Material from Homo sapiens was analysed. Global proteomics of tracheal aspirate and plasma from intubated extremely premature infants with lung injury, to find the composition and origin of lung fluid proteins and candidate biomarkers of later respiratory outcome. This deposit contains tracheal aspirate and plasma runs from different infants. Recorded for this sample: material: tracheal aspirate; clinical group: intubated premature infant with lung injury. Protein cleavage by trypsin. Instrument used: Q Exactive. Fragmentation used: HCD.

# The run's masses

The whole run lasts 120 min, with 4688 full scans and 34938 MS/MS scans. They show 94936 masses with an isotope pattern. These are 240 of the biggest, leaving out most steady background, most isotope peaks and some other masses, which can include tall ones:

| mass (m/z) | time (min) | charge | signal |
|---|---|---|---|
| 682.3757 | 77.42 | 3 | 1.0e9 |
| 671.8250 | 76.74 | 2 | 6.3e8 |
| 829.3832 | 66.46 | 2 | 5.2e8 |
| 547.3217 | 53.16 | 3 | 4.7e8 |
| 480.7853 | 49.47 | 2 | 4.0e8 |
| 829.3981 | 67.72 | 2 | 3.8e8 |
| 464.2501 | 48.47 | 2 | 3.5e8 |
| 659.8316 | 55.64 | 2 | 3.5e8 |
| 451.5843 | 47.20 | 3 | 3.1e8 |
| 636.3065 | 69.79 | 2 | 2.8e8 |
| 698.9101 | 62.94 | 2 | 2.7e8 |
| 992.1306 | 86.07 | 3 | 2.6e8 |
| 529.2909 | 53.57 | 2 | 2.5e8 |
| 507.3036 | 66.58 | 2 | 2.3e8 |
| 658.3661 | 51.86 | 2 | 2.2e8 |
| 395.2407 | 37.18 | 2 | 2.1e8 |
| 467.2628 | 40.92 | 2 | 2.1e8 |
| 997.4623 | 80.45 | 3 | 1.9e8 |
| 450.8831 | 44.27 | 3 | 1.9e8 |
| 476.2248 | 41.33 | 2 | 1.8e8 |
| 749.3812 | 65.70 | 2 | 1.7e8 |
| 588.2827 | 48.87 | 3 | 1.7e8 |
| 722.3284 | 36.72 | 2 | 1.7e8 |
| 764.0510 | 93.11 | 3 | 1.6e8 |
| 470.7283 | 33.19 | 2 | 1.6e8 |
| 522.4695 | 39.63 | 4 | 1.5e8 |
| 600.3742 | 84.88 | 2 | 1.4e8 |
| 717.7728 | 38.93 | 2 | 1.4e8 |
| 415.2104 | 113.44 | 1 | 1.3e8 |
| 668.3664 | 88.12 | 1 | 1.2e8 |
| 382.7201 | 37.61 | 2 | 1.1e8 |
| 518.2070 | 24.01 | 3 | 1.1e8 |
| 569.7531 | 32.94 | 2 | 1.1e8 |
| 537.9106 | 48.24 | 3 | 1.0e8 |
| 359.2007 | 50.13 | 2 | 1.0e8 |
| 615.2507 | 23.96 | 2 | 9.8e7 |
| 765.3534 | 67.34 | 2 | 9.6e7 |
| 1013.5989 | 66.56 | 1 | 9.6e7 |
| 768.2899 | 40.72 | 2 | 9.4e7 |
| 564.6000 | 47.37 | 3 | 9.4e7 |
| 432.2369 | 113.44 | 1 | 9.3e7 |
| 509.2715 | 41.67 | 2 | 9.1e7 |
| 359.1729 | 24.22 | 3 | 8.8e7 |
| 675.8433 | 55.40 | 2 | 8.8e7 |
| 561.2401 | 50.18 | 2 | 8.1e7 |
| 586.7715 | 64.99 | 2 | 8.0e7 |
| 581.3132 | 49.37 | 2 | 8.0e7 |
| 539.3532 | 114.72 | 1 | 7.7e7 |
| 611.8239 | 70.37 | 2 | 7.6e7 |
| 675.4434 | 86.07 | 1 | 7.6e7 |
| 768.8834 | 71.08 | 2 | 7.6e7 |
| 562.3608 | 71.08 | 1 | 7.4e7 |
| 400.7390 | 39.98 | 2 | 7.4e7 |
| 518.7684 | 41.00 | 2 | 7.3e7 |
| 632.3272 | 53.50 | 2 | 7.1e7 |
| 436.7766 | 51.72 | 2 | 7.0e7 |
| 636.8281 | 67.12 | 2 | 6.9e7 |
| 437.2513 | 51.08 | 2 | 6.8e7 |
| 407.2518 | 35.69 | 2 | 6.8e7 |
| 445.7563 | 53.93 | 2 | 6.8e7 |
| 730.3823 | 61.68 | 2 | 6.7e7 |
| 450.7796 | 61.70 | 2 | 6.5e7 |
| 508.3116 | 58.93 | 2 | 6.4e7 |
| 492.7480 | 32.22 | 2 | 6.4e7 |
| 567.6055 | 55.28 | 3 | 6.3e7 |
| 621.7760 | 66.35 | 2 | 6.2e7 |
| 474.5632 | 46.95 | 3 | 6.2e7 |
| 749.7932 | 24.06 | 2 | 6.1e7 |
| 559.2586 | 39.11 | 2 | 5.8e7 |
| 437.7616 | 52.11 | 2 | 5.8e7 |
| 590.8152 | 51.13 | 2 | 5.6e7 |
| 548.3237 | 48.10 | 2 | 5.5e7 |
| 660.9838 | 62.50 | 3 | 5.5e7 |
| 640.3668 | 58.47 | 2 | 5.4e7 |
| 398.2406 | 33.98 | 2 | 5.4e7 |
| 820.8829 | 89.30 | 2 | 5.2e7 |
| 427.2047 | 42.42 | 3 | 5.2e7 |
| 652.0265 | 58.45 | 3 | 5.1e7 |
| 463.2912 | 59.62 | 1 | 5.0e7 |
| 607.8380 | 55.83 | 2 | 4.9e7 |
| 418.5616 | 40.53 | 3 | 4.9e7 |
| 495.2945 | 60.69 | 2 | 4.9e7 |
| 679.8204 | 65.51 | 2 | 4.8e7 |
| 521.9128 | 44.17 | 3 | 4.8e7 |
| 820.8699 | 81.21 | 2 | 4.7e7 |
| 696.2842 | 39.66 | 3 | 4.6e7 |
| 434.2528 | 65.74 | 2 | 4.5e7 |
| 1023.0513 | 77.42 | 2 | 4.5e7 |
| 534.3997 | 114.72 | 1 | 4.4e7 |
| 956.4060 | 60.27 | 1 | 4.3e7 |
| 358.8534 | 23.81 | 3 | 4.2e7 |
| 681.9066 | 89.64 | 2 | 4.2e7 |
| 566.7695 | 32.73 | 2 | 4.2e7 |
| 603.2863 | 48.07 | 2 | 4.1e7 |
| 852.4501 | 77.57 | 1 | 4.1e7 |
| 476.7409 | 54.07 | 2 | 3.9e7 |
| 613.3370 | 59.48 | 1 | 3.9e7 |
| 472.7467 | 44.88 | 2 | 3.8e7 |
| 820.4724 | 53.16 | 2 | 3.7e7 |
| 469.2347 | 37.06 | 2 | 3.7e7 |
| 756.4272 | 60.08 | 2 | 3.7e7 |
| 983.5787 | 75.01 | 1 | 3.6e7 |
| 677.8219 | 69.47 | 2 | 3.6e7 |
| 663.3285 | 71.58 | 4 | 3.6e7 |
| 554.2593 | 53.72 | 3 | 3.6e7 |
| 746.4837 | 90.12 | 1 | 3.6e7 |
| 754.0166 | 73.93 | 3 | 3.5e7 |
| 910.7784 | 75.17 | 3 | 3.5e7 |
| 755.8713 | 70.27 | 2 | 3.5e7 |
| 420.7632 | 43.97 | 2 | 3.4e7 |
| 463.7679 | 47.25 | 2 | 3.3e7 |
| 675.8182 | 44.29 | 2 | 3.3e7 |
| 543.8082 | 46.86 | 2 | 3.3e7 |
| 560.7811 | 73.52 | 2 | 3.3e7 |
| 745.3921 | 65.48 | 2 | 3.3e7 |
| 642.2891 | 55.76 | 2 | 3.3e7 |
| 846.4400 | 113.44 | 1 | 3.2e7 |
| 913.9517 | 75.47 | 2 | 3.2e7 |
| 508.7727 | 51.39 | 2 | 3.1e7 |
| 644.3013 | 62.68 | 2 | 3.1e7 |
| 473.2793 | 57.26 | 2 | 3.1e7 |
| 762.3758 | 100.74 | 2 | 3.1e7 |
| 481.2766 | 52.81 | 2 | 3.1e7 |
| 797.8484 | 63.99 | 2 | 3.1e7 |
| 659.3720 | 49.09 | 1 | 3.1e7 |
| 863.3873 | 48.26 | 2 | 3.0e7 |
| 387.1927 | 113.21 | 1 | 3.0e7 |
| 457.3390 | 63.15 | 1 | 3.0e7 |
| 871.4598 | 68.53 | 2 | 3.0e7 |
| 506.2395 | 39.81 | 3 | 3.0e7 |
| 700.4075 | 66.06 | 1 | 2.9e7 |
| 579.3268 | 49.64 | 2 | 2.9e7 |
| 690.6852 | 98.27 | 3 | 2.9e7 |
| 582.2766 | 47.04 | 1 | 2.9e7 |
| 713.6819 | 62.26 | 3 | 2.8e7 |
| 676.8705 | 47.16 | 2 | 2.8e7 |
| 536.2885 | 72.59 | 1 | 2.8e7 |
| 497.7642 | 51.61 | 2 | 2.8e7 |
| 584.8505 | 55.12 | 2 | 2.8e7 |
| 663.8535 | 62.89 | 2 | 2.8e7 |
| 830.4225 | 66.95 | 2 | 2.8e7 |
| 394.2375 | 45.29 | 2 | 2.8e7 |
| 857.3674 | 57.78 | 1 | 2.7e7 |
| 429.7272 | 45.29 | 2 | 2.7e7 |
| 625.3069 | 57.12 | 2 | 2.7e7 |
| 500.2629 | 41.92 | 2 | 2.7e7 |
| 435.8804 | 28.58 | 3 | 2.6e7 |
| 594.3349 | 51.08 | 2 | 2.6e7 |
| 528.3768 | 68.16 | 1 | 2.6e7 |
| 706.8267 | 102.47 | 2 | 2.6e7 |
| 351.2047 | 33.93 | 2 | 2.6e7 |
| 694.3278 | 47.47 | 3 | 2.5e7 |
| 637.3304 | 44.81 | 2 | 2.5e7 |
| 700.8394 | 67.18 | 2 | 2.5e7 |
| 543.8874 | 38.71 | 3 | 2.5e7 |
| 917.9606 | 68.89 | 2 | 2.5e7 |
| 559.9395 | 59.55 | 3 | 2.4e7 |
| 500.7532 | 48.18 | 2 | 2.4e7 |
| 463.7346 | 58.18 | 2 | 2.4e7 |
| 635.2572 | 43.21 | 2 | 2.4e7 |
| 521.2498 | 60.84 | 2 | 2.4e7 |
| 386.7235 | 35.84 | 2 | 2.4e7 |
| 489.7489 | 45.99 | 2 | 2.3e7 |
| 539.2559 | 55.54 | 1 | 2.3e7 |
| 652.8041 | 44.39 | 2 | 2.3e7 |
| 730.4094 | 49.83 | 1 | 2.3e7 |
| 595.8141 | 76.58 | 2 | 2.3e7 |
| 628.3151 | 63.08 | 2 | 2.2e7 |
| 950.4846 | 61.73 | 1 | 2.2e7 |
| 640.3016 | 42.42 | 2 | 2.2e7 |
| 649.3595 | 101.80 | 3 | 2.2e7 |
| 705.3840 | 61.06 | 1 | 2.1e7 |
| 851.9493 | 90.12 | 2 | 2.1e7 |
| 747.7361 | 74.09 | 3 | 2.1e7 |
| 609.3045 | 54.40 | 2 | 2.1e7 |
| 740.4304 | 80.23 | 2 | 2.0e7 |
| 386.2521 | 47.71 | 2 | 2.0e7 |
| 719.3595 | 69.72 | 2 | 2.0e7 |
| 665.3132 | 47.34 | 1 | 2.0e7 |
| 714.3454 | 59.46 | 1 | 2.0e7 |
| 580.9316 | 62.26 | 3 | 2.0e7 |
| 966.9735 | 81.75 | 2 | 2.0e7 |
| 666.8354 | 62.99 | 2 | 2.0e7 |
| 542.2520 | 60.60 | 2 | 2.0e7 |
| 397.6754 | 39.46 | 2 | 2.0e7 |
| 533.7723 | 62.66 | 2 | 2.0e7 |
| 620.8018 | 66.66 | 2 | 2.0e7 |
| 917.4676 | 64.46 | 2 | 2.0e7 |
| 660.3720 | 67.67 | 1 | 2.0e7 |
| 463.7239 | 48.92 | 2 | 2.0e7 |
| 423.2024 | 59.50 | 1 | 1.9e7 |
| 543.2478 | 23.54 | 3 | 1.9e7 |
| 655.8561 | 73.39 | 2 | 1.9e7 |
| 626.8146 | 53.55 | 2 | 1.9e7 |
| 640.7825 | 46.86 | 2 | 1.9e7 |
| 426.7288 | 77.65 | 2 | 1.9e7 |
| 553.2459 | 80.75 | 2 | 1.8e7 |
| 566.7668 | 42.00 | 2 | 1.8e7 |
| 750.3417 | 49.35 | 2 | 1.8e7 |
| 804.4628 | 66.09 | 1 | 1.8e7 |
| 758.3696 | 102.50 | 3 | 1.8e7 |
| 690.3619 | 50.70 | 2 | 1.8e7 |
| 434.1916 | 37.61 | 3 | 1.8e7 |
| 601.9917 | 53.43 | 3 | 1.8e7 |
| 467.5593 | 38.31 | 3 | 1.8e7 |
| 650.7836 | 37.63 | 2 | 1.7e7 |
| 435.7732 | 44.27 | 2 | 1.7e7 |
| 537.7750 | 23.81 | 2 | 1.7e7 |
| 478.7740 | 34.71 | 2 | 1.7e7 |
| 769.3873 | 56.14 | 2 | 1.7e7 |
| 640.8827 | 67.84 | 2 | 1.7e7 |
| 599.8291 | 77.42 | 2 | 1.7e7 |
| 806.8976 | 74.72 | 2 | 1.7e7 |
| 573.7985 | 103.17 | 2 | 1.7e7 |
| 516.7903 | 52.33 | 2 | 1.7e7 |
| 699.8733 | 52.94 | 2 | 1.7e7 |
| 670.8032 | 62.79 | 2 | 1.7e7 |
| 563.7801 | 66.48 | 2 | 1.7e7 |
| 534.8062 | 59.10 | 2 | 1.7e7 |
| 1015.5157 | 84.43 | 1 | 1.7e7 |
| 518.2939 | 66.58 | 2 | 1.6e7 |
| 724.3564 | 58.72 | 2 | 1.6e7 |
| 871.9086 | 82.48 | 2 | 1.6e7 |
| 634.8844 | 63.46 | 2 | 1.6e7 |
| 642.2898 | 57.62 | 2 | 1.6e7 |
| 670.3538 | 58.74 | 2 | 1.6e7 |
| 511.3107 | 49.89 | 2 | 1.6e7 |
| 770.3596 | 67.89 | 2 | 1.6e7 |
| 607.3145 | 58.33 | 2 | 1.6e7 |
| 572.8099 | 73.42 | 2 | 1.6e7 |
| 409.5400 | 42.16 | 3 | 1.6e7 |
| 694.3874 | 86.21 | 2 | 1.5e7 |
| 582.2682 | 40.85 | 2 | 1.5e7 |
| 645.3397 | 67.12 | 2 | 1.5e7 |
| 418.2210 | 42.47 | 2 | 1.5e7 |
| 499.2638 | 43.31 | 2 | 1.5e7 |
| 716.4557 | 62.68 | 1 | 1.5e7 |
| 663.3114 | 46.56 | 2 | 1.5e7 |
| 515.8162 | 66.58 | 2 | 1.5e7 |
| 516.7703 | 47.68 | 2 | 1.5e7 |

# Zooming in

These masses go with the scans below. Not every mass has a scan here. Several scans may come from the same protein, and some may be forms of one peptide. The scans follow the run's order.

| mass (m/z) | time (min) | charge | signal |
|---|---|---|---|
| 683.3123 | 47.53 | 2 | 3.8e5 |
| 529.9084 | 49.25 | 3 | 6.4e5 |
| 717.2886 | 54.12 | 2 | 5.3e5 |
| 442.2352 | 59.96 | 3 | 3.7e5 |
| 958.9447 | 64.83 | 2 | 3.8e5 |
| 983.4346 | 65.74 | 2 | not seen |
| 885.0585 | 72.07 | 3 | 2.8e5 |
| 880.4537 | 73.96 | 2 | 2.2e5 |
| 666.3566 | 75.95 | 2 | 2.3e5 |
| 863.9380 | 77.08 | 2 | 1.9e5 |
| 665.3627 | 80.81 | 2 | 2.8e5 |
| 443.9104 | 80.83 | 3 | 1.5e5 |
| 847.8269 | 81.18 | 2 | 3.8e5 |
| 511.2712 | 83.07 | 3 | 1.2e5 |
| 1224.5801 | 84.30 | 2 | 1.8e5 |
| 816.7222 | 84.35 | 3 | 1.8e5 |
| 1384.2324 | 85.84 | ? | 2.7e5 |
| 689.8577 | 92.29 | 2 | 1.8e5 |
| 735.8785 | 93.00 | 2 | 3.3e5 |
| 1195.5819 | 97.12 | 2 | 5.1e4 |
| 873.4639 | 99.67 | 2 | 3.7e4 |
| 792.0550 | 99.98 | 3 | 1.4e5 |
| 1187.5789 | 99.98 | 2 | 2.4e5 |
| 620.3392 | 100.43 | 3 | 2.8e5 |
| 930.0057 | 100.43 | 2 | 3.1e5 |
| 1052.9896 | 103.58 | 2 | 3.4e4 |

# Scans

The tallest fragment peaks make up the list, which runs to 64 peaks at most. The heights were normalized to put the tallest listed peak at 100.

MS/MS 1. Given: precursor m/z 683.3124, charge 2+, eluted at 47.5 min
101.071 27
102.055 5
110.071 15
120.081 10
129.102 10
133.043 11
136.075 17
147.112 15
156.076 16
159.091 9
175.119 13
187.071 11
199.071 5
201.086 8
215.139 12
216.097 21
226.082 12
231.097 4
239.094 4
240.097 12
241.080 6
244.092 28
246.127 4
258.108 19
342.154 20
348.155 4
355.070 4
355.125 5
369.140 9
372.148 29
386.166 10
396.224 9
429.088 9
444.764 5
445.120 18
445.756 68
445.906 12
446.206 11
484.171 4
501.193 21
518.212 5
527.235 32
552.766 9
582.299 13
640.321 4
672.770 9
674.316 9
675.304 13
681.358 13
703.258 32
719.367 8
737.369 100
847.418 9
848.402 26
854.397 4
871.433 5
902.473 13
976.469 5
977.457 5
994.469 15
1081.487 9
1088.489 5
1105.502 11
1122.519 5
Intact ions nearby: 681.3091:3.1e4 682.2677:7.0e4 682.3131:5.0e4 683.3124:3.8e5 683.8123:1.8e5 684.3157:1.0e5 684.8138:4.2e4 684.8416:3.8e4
Identified fragments:
101.07  immonium Q
102.06  immonium E
110.07  immonium H
156.08  y1
159.09  immonium W
216.10  a2
226.08  b2-H2O
240.10  int EQ-H2O
244.09  b2
258.11  int EQ
342.15  y2
355.13  b3-NH3
372.15  b3
386.17  int QEQ
396.22  int QPLG
484.17  b4-NH3
501.19  b4
527.24  y4
552.77  y9-H2O 2+
582.30  int PLGQW
640.32  y5
737.37  y6
848.40  y7-NH3
976.47  y8-H2O
994.47  y8
1105.50  y9-NH3
1122.52  y9
Best hit: NEQEQPLGQWH (99%)
From: Sulfhydryl oxidase 1 (QSOX1, O00391)

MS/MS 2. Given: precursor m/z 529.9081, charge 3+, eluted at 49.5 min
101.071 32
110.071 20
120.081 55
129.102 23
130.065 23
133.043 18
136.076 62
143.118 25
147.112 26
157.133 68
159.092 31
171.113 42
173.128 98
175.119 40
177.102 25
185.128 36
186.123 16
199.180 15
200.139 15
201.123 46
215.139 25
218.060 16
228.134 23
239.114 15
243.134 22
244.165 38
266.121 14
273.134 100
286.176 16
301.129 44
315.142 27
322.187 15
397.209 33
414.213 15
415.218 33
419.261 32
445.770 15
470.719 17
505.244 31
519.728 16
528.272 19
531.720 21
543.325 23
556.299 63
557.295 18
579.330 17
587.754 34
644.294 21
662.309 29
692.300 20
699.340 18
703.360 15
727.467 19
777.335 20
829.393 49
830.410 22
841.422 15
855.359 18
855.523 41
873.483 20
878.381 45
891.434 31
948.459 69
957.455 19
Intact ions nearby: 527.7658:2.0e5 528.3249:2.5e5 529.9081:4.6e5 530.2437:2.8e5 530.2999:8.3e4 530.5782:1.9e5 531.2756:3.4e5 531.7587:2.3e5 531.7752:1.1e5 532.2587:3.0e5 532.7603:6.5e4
Identified fragments:
101.07  immonium Q
110.07  immonium H
120.08  immonium F
133.04  immonium C(cam)
159.09  immonium W
175.12  y1
273.13  a2
301.13  b2
322.19  y2
414.21  b3
470.72  y8-NH3 2+
556.30  y4
587.75  y10 2+
644.29  y11 2+
829.39  y7
957.46  y8
Best hit: NWIGC[Carbamidomethyl]QGSEPHFR (99%)
From: Sulfhydryl oxidase 1 (QSOX1, O00391)

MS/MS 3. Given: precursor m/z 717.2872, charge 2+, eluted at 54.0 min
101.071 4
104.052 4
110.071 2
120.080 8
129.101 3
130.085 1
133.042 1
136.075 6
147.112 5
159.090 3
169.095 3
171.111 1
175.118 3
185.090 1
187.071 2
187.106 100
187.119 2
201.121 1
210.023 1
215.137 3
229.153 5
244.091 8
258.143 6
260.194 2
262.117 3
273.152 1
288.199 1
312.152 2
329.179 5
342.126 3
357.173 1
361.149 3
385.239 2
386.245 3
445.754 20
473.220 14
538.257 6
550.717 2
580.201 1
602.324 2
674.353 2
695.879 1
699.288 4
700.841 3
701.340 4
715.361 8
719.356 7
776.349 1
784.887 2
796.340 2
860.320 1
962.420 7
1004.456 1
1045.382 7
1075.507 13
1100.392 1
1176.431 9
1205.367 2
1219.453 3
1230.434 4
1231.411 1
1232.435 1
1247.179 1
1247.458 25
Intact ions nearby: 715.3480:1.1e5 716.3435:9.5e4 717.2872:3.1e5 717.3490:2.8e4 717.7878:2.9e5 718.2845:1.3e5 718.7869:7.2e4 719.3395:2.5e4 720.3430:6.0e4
Identified fragments:
104.05  immonium M
110.07  immonium H
120.08  immonium F
133.04  immonium C(cam)
159.09  immonium W
169.10  y2-H2O
187.07  int GE
187.11  y2
258.14  y3
262.12  b2
580.20  b9-NH3 2+
699.29  b5
1045.38  b8
1176.43  b9
1230.43  b10-NH3
1247.46  b10
Best hit: FNWNHC[Carbamidomethyl]GEMAPA (60%); or anything else (40%)
From: Folate receptor alpha (FOLR1, P15328), if the peptide is right

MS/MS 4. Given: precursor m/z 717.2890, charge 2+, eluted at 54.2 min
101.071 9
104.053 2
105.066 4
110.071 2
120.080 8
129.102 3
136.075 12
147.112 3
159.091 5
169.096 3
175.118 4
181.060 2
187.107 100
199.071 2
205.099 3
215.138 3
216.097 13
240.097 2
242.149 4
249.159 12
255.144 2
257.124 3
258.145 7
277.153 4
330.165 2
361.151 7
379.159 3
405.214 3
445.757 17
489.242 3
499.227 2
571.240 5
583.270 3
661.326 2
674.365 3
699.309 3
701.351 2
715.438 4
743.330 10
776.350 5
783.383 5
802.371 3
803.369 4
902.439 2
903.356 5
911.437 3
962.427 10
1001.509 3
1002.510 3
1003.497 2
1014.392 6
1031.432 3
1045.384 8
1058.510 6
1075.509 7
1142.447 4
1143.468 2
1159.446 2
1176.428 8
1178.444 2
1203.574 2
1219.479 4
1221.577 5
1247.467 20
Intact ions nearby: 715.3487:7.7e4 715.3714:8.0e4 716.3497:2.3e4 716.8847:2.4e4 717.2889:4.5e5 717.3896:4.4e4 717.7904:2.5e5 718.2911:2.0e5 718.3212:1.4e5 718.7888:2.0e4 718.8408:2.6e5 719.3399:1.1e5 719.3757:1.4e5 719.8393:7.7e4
Identified fragments:
104.05  immonium M
110.07  immonium H
120.08  immonium F
159.09  immonium W
169.10  y2-H2O
187.11  y2
258.15  y3
1045.38  b8
1176.43  b9
1219.48  a10
1247.47  b10
Best hit: FNWNHC[Carbamidomethyl]GEMAPA (65%); or anything else (35%)
From: Folate receptor alpha (FOLR1, P15328), if the peptide is right

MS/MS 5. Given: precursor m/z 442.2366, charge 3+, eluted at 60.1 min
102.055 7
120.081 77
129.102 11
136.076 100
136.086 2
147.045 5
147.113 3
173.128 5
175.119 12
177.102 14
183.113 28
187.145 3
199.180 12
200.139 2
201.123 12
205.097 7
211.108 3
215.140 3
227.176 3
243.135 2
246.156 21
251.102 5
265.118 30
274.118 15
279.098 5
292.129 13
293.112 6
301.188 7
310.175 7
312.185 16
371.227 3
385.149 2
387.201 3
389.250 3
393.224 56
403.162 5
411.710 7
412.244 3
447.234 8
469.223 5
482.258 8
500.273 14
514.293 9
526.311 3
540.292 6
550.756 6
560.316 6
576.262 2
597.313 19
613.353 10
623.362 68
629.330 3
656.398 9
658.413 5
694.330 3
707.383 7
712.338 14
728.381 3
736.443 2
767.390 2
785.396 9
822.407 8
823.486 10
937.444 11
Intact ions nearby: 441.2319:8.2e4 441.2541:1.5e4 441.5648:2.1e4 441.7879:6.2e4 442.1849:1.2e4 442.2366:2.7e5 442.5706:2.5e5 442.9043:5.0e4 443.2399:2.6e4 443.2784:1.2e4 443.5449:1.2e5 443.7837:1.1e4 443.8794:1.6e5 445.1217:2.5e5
Identified fragments:
102.06  immonium E
120.08  immonium F
175.12  y1
246.16  y2
371.23  b3
393.22  y3
469.22  y8-NH3 2+
482.26  b4-H2O
500.27  b4
540.29  y4
597.31  y5
613.35  b5
694.33  y6-H2O
712.34  y6
728.38  b6
767.39  b7-H2O
785.40  b7
937.44  y8-NH3
Best hit: KLEEIDGFFAR (99%)
From: Sulfhydryl oxidase 1 (QSOX1, O00391)

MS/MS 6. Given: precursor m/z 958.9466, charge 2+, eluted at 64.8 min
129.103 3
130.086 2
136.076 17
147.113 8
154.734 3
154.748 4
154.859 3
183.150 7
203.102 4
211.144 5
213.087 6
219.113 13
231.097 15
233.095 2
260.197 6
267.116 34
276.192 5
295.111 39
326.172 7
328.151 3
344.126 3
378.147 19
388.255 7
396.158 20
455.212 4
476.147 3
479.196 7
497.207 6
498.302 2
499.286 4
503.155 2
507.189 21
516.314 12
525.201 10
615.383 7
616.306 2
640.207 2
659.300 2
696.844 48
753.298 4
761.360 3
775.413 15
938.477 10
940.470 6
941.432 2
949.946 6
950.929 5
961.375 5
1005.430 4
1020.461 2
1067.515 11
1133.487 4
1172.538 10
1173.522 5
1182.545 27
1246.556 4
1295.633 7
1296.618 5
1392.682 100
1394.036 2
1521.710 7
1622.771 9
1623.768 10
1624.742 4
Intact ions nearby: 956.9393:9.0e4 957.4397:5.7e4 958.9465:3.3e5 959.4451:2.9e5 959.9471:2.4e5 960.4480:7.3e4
Identified fragments:
129.10  y1-H2O
130.09  y1-NH3
136.08  immonium Y
147.11  y1
183.15  int PI-CO
203.10  int TE-CO
211.14  int PI
213.09  int TE-H2O
231.10  int TE
233.10  int MT
260.20  y2
267.12  a2
295.11  b2
326.17  int PID
328.15  int TEP
378.15  b3-H2O
388.26  y3
396.16  b3
455.21  int EPID
497.21  a4
498.30  y4-H2O
499.29  y4-NH3
507.19  b4-H2O
516.31  y4
525.20  b4
615.38  y5
696.84  y11 2+
761.36  y12 2+
775.41  y6
938.48  y7
1067.52  y8
1182.55  y9
1295.63  y10
1392.68  y11
1622.77  y13
1623.77  y13 13C
Best hit: YMTEPIDEYC[Carbamidomethyl]VQQLK (99%)
From: Heat shock protein HSP 90-beta (HSP90AB1, P08238) (or a close relative)

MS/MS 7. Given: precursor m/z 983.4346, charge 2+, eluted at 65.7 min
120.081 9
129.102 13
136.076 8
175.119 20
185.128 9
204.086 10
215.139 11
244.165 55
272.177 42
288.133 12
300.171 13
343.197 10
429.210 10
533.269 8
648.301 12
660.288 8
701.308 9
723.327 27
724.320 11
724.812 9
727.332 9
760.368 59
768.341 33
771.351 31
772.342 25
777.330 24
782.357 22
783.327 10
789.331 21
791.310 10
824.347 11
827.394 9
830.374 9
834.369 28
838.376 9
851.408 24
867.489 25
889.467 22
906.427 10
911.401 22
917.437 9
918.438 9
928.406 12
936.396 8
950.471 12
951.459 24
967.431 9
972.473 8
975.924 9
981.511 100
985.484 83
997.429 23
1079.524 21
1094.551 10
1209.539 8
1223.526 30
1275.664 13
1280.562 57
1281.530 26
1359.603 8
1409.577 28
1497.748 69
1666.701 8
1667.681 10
Identified fragments:
136.08  immonium Y
175.12  y1
272.18  a2
300.17  b2
429.21  b3
533.27  y4
648.30  y5
834.37  y6
997.43  y7
1223.53  y9
1280.56  y10
1409.58  y11
1666.70  y13
Best hit: WIEQEGPEYWDQETR (99%)
From: HLA class I histocompatibility antigen, A alpha chain (HLA-A, P04439)

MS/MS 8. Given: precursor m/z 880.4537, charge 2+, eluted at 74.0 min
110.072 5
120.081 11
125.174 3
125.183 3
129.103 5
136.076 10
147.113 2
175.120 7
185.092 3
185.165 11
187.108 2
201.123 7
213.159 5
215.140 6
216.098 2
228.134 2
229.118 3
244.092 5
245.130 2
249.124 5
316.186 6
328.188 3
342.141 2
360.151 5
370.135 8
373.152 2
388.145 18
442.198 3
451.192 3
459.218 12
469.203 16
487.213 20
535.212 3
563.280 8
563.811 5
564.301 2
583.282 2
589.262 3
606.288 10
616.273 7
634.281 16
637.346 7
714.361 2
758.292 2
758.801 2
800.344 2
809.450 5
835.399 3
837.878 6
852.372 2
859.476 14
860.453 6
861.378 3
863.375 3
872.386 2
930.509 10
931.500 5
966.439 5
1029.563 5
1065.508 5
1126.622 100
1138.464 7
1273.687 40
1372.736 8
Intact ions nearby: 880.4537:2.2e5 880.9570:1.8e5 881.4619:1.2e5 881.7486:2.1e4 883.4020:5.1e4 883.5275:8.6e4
Identified fragments:
120.08  immonium F
175.12  y1
215.14  int TL
216.10  int SGA
228.13  int VQ
244.09  int GAD
245.13  int FP
360.15  a5
370.14  b5-H2O
388.15  b5
459.22  a6
469.20  b6-H2O
487.21  b6
563.81  y11 2+
606.29  a7
616.27  b7-H2O
634.28  b7
637.35  y12 2+
859.48  y8
930.51  y9
1029.56  y10
1126.62  y11
1273.69  y12
1372.74  y13
Best hit: N[Deamidated]GSGAVFPVAGADVQTLR (90%)
From: Sulfhydryl oxidase 1 (QSOX1, O00391)

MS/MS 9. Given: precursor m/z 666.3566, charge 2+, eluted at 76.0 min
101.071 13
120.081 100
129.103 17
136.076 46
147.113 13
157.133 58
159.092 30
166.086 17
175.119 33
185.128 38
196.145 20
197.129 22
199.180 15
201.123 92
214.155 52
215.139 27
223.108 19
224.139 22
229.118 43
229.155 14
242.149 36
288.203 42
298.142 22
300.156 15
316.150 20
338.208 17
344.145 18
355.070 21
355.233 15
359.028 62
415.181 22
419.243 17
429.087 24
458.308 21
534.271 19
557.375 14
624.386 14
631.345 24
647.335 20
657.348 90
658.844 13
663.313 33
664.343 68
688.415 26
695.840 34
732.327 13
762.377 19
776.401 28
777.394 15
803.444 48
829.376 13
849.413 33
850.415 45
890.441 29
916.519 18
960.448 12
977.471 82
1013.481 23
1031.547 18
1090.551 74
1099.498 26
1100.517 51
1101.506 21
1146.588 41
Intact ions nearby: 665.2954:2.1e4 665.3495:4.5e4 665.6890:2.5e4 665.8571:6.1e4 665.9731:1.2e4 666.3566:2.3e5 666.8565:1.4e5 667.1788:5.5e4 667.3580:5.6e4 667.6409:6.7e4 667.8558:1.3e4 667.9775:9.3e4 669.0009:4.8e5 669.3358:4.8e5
Identified fragments:
101.07  a1
175.12  y1
214.16  a2
224.14  b2-H2O
242.15  b2
338.21  b3-NH3
355.23  b3
419.24  y3
534.27  y4
657.35  parent-H2O 2+
663.31  y5
776.40  y6
890.44  y7
960.45  y8-NH3
977.47  y8
1090.55  y9
Best hit: QLLSNLEDIMR (99%)
From: Adhesion G protein-coupled receptor E5 (ADGRE5, P48960)

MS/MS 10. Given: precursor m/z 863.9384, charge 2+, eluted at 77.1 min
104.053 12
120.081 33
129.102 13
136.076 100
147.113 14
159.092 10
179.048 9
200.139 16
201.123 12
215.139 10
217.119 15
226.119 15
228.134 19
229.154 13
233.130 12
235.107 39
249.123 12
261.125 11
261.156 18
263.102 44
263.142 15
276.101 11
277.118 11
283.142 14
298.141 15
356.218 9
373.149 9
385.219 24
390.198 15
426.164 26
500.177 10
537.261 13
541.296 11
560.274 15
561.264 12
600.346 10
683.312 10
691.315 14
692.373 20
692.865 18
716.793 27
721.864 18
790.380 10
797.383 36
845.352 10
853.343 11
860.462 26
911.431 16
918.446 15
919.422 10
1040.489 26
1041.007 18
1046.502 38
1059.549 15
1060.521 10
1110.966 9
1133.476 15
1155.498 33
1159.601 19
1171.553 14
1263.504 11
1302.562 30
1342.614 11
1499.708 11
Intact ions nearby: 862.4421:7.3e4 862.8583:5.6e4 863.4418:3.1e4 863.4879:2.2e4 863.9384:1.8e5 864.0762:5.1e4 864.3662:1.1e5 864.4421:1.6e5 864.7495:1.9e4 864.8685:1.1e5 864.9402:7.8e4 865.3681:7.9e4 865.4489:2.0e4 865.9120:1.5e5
Identified fragments:
159.09  immonium W
200.14  a2
228.13  b2
691.32  y5
721.86  y11 2+
790.38  y6
918.45  y7
1046.50  y8
Best hit: NLGPWIQQVDQSWR (90%)
From: Folate receptor alpha (FOLR1, P15328)

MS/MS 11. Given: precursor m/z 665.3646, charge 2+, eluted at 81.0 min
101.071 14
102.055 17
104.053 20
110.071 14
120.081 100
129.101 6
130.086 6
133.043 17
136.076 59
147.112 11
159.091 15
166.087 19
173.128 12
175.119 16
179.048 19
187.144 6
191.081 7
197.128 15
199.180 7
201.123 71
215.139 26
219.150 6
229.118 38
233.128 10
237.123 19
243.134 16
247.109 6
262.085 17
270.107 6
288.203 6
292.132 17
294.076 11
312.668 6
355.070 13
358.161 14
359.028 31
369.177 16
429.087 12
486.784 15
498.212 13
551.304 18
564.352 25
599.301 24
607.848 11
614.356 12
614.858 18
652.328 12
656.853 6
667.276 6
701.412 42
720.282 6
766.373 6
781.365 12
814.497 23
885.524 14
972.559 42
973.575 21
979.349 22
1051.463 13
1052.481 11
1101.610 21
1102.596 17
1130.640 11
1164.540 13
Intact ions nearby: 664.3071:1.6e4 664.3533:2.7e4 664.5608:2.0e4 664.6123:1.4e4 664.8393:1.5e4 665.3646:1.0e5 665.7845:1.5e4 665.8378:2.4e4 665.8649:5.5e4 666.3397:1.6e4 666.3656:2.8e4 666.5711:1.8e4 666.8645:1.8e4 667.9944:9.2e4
Identified fragments:
102.06  immonium E
110.07  immonium H
136.08  immonium Y
175.12  y1
201.12  a2
229.12  b2
288.20  y2
358.16  b3
486.78  y8 2+
551.30  y9 2+
564.35  y4
607.85  y10 2+
656.85  parent-NH3 2+
701.41  y5
766.37  b7
814.50  y6
885.52  y7
972.56  y8
1101.61  y9
Best hit: DLESALHYILR (99%)
From: Sulfhydryl oxidase 1 (QSOX1, O00391)

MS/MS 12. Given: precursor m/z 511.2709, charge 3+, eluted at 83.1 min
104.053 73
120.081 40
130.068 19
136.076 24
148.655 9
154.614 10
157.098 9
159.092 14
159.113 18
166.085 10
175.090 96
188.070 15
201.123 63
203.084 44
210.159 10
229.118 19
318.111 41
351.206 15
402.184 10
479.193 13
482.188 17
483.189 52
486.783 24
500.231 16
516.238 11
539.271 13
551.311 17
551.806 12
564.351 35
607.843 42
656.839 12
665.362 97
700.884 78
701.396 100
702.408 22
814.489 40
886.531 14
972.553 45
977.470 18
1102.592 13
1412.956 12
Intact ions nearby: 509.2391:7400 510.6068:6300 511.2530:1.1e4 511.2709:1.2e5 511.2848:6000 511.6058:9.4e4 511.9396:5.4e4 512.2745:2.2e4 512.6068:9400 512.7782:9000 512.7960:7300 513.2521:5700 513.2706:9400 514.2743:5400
Compared with scan 11, the neutral mass is about 202.08 Da heavier. The peaks in common include scan 11's y4, y5, y6, y8, y8 2+, y9 2+ and y10 2+.
Identified fragments:
104.05  immonium M
136.08  immonium Y
175.09  a2
201.12  int DL-CO
203.08  b2
229.12  int DL
318.11  b3
351.21  y5 2+
486.78  y8 2+
551.31  y9 2+
564.35  y4
607.84  y10 2+
656.84  y11-NH3 2+
665.36  y11 2+
700.88  y12 2+
701.40  y5
814.49  y6
972.55  y8
Best hit: MADLESALHYILR (99%)
From: Sulfhydryl oxidase 1 (QSOX1, O00391)

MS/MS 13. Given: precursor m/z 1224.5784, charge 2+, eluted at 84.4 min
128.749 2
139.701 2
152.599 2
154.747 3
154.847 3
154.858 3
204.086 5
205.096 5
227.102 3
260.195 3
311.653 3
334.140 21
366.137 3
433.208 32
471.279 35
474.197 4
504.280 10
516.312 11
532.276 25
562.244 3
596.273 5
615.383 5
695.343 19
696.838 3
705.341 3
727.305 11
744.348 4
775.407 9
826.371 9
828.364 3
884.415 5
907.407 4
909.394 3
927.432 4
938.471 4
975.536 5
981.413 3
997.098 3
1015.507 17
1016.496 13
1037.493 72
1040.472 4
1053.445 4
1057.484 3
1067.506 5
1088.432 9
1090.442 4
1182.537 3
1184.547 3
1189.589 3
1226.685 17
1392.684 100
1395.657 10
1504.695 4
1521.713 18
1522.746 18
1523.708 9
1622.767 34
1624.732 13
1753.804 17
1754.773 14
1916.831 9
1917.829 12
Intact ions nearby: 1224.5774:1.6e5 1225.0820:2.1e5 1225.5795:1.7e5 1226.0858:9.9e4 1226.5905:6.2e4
Relative to scan 6, the neutral mass is about 531.26 Da heavier. Recurring here: that scan's y5, y6, y7, y8, y9, y11, y11 2+ and y13. Moved by the same mass: that scan's b2 to 826.37 (b7 here), b3 to 927.43 (b8 here).
Identified fragments:
205.10  b2
227.10  int EP
260.20  y2
334.14  b3
433.21  b4
504.28  a5
516.31  y4
532.28  b5
615.38  y5
695.34  b6
696.84  y11 2+
775.41  y6
826.37  b7
927.43  b8
938.47  y7
1067.51  y8
1182.54  y9
1392.68  y11
1504.70  y12-NH3
1521.71  y12
1622.77  y13
1753.80  y14
Best hit: GFEVVYMTEPIDEYC[Carbamidomethyl]VQQLK (99%)
From: Heat shock protein HSP 90-beta (HSP90AB1, P08238) (or a close relative)

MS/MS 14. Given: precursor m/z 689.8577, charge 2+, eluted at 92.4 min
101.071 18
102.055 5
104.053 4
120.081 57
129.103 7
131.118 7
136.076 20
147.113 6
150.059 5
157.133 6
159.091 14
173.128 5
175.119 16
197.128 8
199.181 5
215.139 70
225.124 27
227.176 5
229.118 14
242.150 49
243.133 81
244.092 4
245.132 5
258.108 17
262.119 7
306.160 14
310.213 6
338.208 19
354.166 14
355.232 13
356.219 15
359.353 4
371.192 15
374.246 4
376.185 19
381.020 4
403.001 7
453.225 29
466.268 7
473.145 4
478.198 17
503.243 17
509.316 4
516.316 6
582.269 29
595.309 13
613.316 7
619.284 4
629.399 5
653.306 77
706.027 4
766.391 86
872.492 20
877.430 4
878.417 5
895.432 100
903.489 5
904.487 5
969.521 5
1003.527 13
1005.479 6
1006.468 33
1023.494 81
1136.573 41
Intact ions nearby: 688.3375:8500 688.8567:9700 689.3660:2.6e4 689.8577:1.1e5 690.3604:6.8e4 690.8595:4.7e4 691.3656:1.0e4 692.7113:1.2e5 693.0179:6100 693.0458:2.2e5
Identified fragments:
101.07  immonium Q
102.06  a1
104.05  immonium M
120.08  immonium F
175.12  y1
199.18  int LL-CO
215.14  a2
225.12  b2-H2O
227.18  int LL
242.15  int LQ
243.13  b2
258.11  int QE
306.16  y2
338.21  b3-H2O
355.23  int LLQ
356.22  b3
371.19  int LQE
453.23  y3
466.27  b4-H2O
503.24  y8-H2O 2+
582.27  y4
595.31  b5-H2O
613.32  b5
653.31  y5
766.39  y6
877.43  y7-H2O
895.43  y7
1005.48  y8-H2O
1006.47  y8-NH3
1023.49  y8
1136.57  y9
Best hit: ELLQELAEFMR (99%)
From: Rho GTPase-activating protein 4 (ARHGAP4, P98171)

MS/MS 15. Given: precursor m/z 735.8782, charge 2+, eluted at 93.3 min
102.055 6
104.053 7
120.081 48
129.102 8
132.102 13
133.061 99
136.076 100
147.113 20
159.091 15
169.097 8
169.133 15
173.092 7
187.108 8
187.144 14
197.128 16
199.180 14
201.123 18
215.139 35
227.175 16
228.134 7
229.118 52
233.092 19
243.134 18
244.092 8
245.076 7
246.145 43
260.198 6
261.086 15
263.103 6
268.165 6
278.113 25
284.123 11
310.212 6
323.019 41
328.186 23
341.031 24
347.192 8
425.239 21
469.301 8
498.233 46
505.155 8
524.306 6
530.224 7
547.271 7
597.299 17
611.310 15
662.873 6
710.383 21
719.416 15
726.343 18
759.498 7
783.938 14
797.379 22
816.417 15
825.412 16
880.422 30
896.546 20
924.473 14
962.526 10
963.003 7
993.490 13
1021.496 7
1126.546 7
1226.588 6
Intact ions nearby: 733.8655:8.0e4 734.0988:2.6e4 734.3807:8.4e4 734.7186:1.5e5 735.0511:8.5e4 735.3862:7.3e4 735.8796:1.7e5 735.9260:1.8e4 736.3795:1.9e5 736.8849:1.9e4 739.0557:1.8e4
Identified fragments:
102.06  immonium E
133.06  y1
159.09  immonium W
201.12  a2
228.13  y2-H2O
229.12  b2
246.15  y2
328.19  b3
347.19  y3
425.24  b4
498.23  int PVWD
524.31  b5
530.22  int WDVE
547.27  y5
597.30  int PVWDV
710.38  b6
726.34  int PVWDVE
825.41  b7
924.47  b8
1126.55  y10-NH3
Best hit: LDVPVWDVEATLN (99%)
From: Sulfhydryl oxidase 1 (QSOX1, O00391)

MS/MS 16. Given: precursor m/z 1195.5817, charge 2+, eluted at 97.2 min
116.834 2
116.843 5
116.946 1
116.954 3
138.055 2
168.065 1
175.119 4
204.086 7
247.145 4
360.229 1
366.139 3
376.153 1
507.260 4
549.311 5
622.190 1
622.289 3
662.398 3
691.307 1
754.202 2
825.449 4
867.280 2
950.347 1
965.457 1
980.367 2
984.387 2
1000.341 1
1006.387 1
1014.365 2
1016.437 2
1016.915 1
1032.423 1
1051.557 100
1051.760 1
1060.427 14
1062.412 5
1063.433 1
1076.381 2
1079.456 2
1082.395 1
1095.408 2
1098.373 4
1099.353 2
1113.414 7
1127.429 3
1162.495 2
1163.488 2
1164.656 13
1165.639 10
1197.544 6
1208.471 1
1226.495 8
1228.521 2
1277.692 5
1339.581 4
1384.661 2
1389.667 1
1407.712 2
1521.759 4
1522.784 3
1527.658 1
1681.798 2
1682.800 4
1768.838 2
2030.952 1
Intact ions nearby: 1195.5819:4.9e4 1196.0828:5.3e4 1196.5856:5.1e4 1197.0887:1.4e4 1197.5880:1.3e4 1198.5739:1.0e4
Identified fragments:
175.12  y1
247.15  b2
360.23  b3
376.15  int IM[Oxidation]D
507.26  b4
549.31  y4
622.29  b5
662.40  y5
691.31  b6-H2O
825.45  y6
984.39  b8
1051.56  y8
1095.41  b9-H2O
1113.41  b9
1164.66  y9
1226.50  b10
1339.58  b11
1681.80  y13
1768.84  y14
2030.95  y16
Best hit: VFIM[Oxidation]DSC[Carbamidomethyl]DELIPEYLNFIR (99%)
From: Heat shock protein HSP 90-beta (HSP90AB1, P08238)

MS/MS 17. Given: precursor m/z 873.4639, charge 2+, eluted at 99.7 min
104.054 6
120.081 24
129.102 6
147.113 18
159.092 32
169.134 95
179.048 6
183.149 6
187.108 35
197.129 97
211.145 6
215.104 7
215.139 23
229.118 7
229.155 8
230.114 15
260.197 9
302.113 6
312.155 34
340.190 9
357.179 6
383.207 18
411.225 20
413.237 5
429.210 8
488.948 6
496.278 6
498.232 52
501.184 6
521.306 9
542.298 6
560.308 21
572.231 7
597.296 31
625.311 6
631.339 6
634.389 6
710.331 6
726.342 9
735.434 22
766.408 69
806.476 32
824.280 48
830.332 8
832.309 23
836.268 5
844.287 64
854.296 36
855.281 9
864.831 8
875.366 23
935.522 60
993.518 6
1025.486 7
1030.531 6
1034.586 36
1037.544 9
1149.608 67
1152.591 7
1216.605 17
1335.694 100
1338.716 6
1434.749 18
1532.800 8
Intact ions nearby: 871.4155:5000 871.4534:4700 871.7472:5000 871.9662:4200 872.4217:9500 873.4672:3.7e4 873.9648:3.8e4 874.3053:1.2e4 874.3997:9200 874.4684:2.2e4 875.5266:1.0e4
Identified fragments:
120.08  immonium F
129.10  y1-H2O
147.11  y1
159.09  immonium W
169.13  int VP-CO
187.11  a2
197.13  int VP
215.10  b2
215.14  int TL
229.12  int VE
260.20  y2
302.11  int WD
312.16  b3
383.21  int PVW
411.23  b4
498.23  int PVWD
521.31  y4
597.30  b5
634.39  y5
726.34  int PVWDVE
735.43  y6
766.41  y13 2+
806.48  y7
935.52  y8
1034.59  y9
1149.61  y10
1335.69  y11
1434.75  y12
Best hit: DVPVWDVEATLNFLK (99%)
From: Sulfhydryl oxidase 1 (QSOX1, O00391)

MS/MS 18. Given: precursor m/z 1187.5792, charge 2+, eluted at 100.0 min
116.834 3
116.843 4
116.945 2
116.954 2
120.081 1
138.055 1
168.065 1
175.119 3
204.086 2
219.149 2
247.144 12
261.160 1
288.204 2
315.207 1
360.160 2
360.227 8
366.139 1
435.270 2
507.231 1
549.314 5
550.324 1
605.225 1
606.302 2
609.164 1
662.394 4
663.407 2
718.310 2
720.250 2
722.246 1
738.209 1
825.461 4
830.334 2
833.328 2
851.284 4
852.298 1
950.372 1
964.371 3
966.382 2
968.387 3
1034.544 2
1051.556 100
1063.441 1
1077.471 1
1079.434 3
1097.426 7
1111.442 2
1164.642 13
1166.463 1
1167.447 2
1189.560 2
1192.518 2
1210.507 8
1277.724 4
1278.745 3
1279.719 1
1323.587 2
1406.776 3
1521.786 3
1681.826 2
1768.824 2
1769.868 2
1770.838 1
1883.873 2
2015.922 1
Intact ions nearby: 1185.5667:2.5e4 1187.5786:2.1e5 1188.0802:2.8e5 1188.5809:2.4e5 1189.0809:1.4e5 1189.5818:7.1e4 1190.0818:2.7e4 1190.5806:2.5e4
Relative to scan 16, the neutral mass is about 16.01 Da lighter. Shared peaks include that scan's b3, y1, y4, y5, y6, y8, y9 and y13. Shifted by that mass: that scan's b8 to 968.39, b9 to 1097.43, b10 to 1210.51, b11 to 1323.59.
Identified fragments:
120.08  immonium F
175.12  y1
219.15  a2
247.14  b2
261.16  int FI
288.20  y2
360.16  int IMD
360.23  b3
435.27  y3
507.23  int FIMD
549.31  y4
606.30  b5
662.39  y5
825.46  y6
950.37  b8-H2O
968.39  b8
1051.56  y8
1097.43  b9
1164.64  y9
1210.51  b10
1277.72  y10
1323.59  b11
1406.78  y11
1521.79  y12
1681.83  y13
1883.87  y15
Best hit: VFIMDSC[Carbamidomethyl]DELIPEYLNFIR (99%)
From: Heat shock protein HSP 90-beta (HSP90AB1, P08238)

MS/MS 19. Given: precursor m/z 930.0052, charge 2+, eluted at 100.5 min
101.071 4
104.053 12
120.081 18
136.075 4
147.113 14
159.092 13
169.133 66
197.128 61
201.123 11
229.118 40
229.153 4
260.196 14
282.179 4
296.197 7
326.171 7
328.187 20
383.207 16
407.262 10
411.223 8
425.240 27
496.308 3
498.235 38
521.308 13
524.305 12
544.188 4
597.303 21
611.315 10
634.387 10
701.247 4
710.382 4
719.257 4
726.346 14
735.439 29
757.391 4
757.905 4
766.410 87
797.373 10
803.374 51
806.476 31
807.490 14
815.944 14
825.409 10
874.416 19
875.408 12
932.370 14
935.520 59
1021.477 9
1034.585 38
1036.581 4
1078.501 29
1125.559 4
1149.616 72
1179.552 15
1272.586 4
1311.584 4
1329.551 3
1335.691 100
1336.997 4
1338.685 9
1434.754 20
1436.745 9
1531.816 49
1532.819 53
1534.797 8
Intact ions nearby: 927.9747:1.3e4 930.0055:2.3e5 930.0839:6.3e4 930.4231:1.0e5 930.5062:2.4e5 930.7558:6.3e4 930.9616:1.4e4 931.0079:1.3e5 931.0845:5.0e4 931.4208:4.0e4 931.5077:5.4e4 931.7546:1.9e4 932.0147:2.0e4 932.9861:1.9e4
Compared with scan 17, the neutral mass is about 113.08 Da heavier. Shared peaks include scan 17's y6, y7, y8, y9, y10, y11, y12 and y13 2+. Moved by the same mass: that scan's b2 to 328.19 (b3 here), b3 to 425.24 (b4 here), b4 to 524.31 (b5 here), b5 to 710.38 (b6 here).
Identified fragments:
120.08  immonium F
147.11  y1
159.09  immonium W
169.13  int VP-CO
197.13  int VP
201.12  a2
229.12  b2
260.20  y2
296.20  int VPV
328.19  b3
383.21  int PVW
407.26  y3
411.22  int DVPV
425.24  b4
496.31  a5
498.24  int PVWD
521.31  y4
524.31  b5
597.30  int PVWDV
634.39  y5
710.38  b6
726.35  int PVWDVE
735.44  y6
757.91  y13-NH3 2+
766.41  y13 2+
806.48  y7
815.94  y14 2+
825.41  b7
935.52  y8
1034.59  y9
1149.62  y10
1335.69  y11
1338.69  b12
1434.75  y12
1531.82  y13
1532.82  y13 13C
Best hit: LDVPVWDVEATLNFLK (99%)
From: Sulfhydryl oxidase 1 (QSOX1, O00391)
Probably co-isolated: GDQDATMSILDISMMTGFAPDTDDLK (3+), giving y7 803.37, y8 874.42, y9 1021.48, y10 1078.50, y11 1179.55

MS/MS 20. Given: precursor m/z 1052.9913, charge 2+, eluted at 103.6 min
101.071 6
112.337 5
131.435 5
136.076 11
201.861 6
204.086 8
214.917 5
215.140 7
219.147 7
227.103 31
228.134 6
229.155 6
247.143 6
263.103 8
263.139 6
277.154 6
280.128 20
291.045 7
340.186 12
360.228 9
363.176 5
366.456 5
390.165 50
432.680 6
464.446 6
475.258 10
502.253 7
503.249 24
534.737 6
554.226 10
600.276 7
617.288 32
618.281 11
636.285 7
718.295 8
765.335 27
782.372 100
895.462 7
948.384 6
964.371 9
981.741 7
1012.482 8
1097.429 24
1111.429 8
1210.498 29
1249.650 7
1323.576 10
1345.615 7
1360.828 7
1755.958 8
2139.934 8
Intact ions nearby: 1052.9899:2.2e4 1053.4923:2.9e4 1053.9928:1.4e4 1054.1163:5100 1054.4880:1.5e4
Relative to scan 18, this peptide measures about 269.18 Da lighter. The peaks in common include that scan's b2, b3, b9, b10 and b11. Moved by the same mass: that scan's y8 to 782.37 (y6 here), y9 to 895.46 (y7 here).
Identified fragments:
136.08  immonium Y
219.15  a2
227.10  int PE
228.13  int LN
247.14  b2
263.10  y2-NH3
277.15  int YL
280.13  y2
340.19  int IPE
360.23  b3
390.17  int PEY
503.25  int IPEY
617.29  int PEYLN
765.34  y6-NH3
782.37  y6
895.46  y7
1097.43  b9
1210.50  b10
1323.58  b11
Best hit: VFIMDSC[Carbamidomethyl]DELIPEYLNF (90%)
From: Heat shock protein HSP 90-beta (HSP90AB1, P08238) (or a close relative)

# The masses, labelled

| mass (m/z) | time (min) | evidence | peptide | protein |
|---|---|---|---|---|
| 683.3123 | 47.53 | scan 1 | NEQEQPLGQWH | QSOX1 |
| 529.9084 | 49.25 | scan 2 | NWIGC[Carbamidomethyl]QGSEPHFR | QSOX1 |
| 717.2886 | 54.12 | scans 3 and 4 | FNWNHC[Carbamidomethyl]GEMAPA (uncertain) | FOLR1, if the peptide is right |
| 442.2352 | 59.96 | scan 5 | KLEEIDGFFAR | QSOX1 |
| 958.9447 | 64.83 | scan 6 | YMTEPIDEYC[Carbamidomethyl]VQQLK | HSP90AB1 (or a close relative) |
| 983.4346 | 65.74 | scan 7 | WIEQEGPEYWDQETR | HLA-A |
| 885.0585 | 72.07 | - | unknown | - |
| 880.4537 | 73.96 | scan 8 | N[Deamidated]GSGAVFPVAGADVQTLR | QSOX1 |
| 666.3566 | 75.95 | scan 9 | QLLSNLEDIMR | ADGRE5 |
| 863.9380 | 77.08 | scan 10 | NLGPWIQQVDQSWR | FOLR1 |
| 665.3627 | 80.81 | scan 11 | DLESALHYILR | QSOX1 |
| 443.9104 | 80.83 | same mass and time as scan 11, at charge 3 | DLESALHYILR | QSOX1 |
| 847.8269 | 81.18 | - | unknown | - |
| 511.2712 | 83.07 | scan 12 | MADLESALHYILR | QSOX1 |
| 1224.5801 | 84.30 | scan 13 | GFEVVYMTEPIDEYC[Carbamidomethyl]VQQLK | HSP90AB1 (or a close relative) |
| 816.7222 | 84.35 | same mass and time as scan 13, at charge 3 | GFEVVYMTEPIDEYC[Carbamidomethyl]VQQLK | HSP90AB1 (or a close relative) |
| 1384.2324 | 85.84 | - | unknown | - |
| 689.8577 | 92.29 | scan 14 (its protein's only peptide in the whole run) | ELLQELAEFMR | ARHGAP4 (rests on one peptide) |
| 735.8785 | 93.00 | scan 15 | LDVPVWDVEATLN | QSOX1 |
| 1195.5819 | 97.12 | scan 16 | VFIM[Oxidation]DSC[Carbamidomethyl]DELIPEYLNFIR | HSP90AB1 |
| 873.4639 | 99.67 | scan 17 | DVPVWDVEATLNFLK | QSOX1 |
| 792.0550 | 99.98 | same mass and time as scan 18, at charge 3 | VFIMDSC[Carbamidomethyl]DELIPEYLNFIR | HSP90AB1 |
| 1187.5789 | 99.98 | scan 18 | VFIMDSC[Carbamidomethyl]DELIPEYLNFIR | HSP90AB1 |
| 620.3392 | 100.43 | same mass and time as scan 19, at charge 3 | LDVPVWDVEATLNFLK | QSOX1 |
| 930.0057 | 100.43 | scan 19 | LDVPVWDVEATLNFLK | QSOX1 |
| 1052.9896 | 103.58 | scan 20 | VFIMDSC[Carbamidomethyl]DELIPEYLNF | HSP90AB1 (or a close relative) |

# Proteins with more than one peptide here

- Scans 1, 2, 5, 8, 11, 12, 15, 17 and 19: 9 peptides of Sulfhydryl oxidase 1 (QSOX1, O00391). These scans cover residues 130-147, 172-182, 301-313, 389-401, 517-532 and 631-641 of its 747 residues.
- Scans 6, 13, 16, 18 and 20: 4 peptides of Heat shock protein HSP 90-beta (HSP90AB1, P08238). These scans cover residues 360-378 and 507-526 of its 724 residues. 3 of the peptides could also come from a close relative.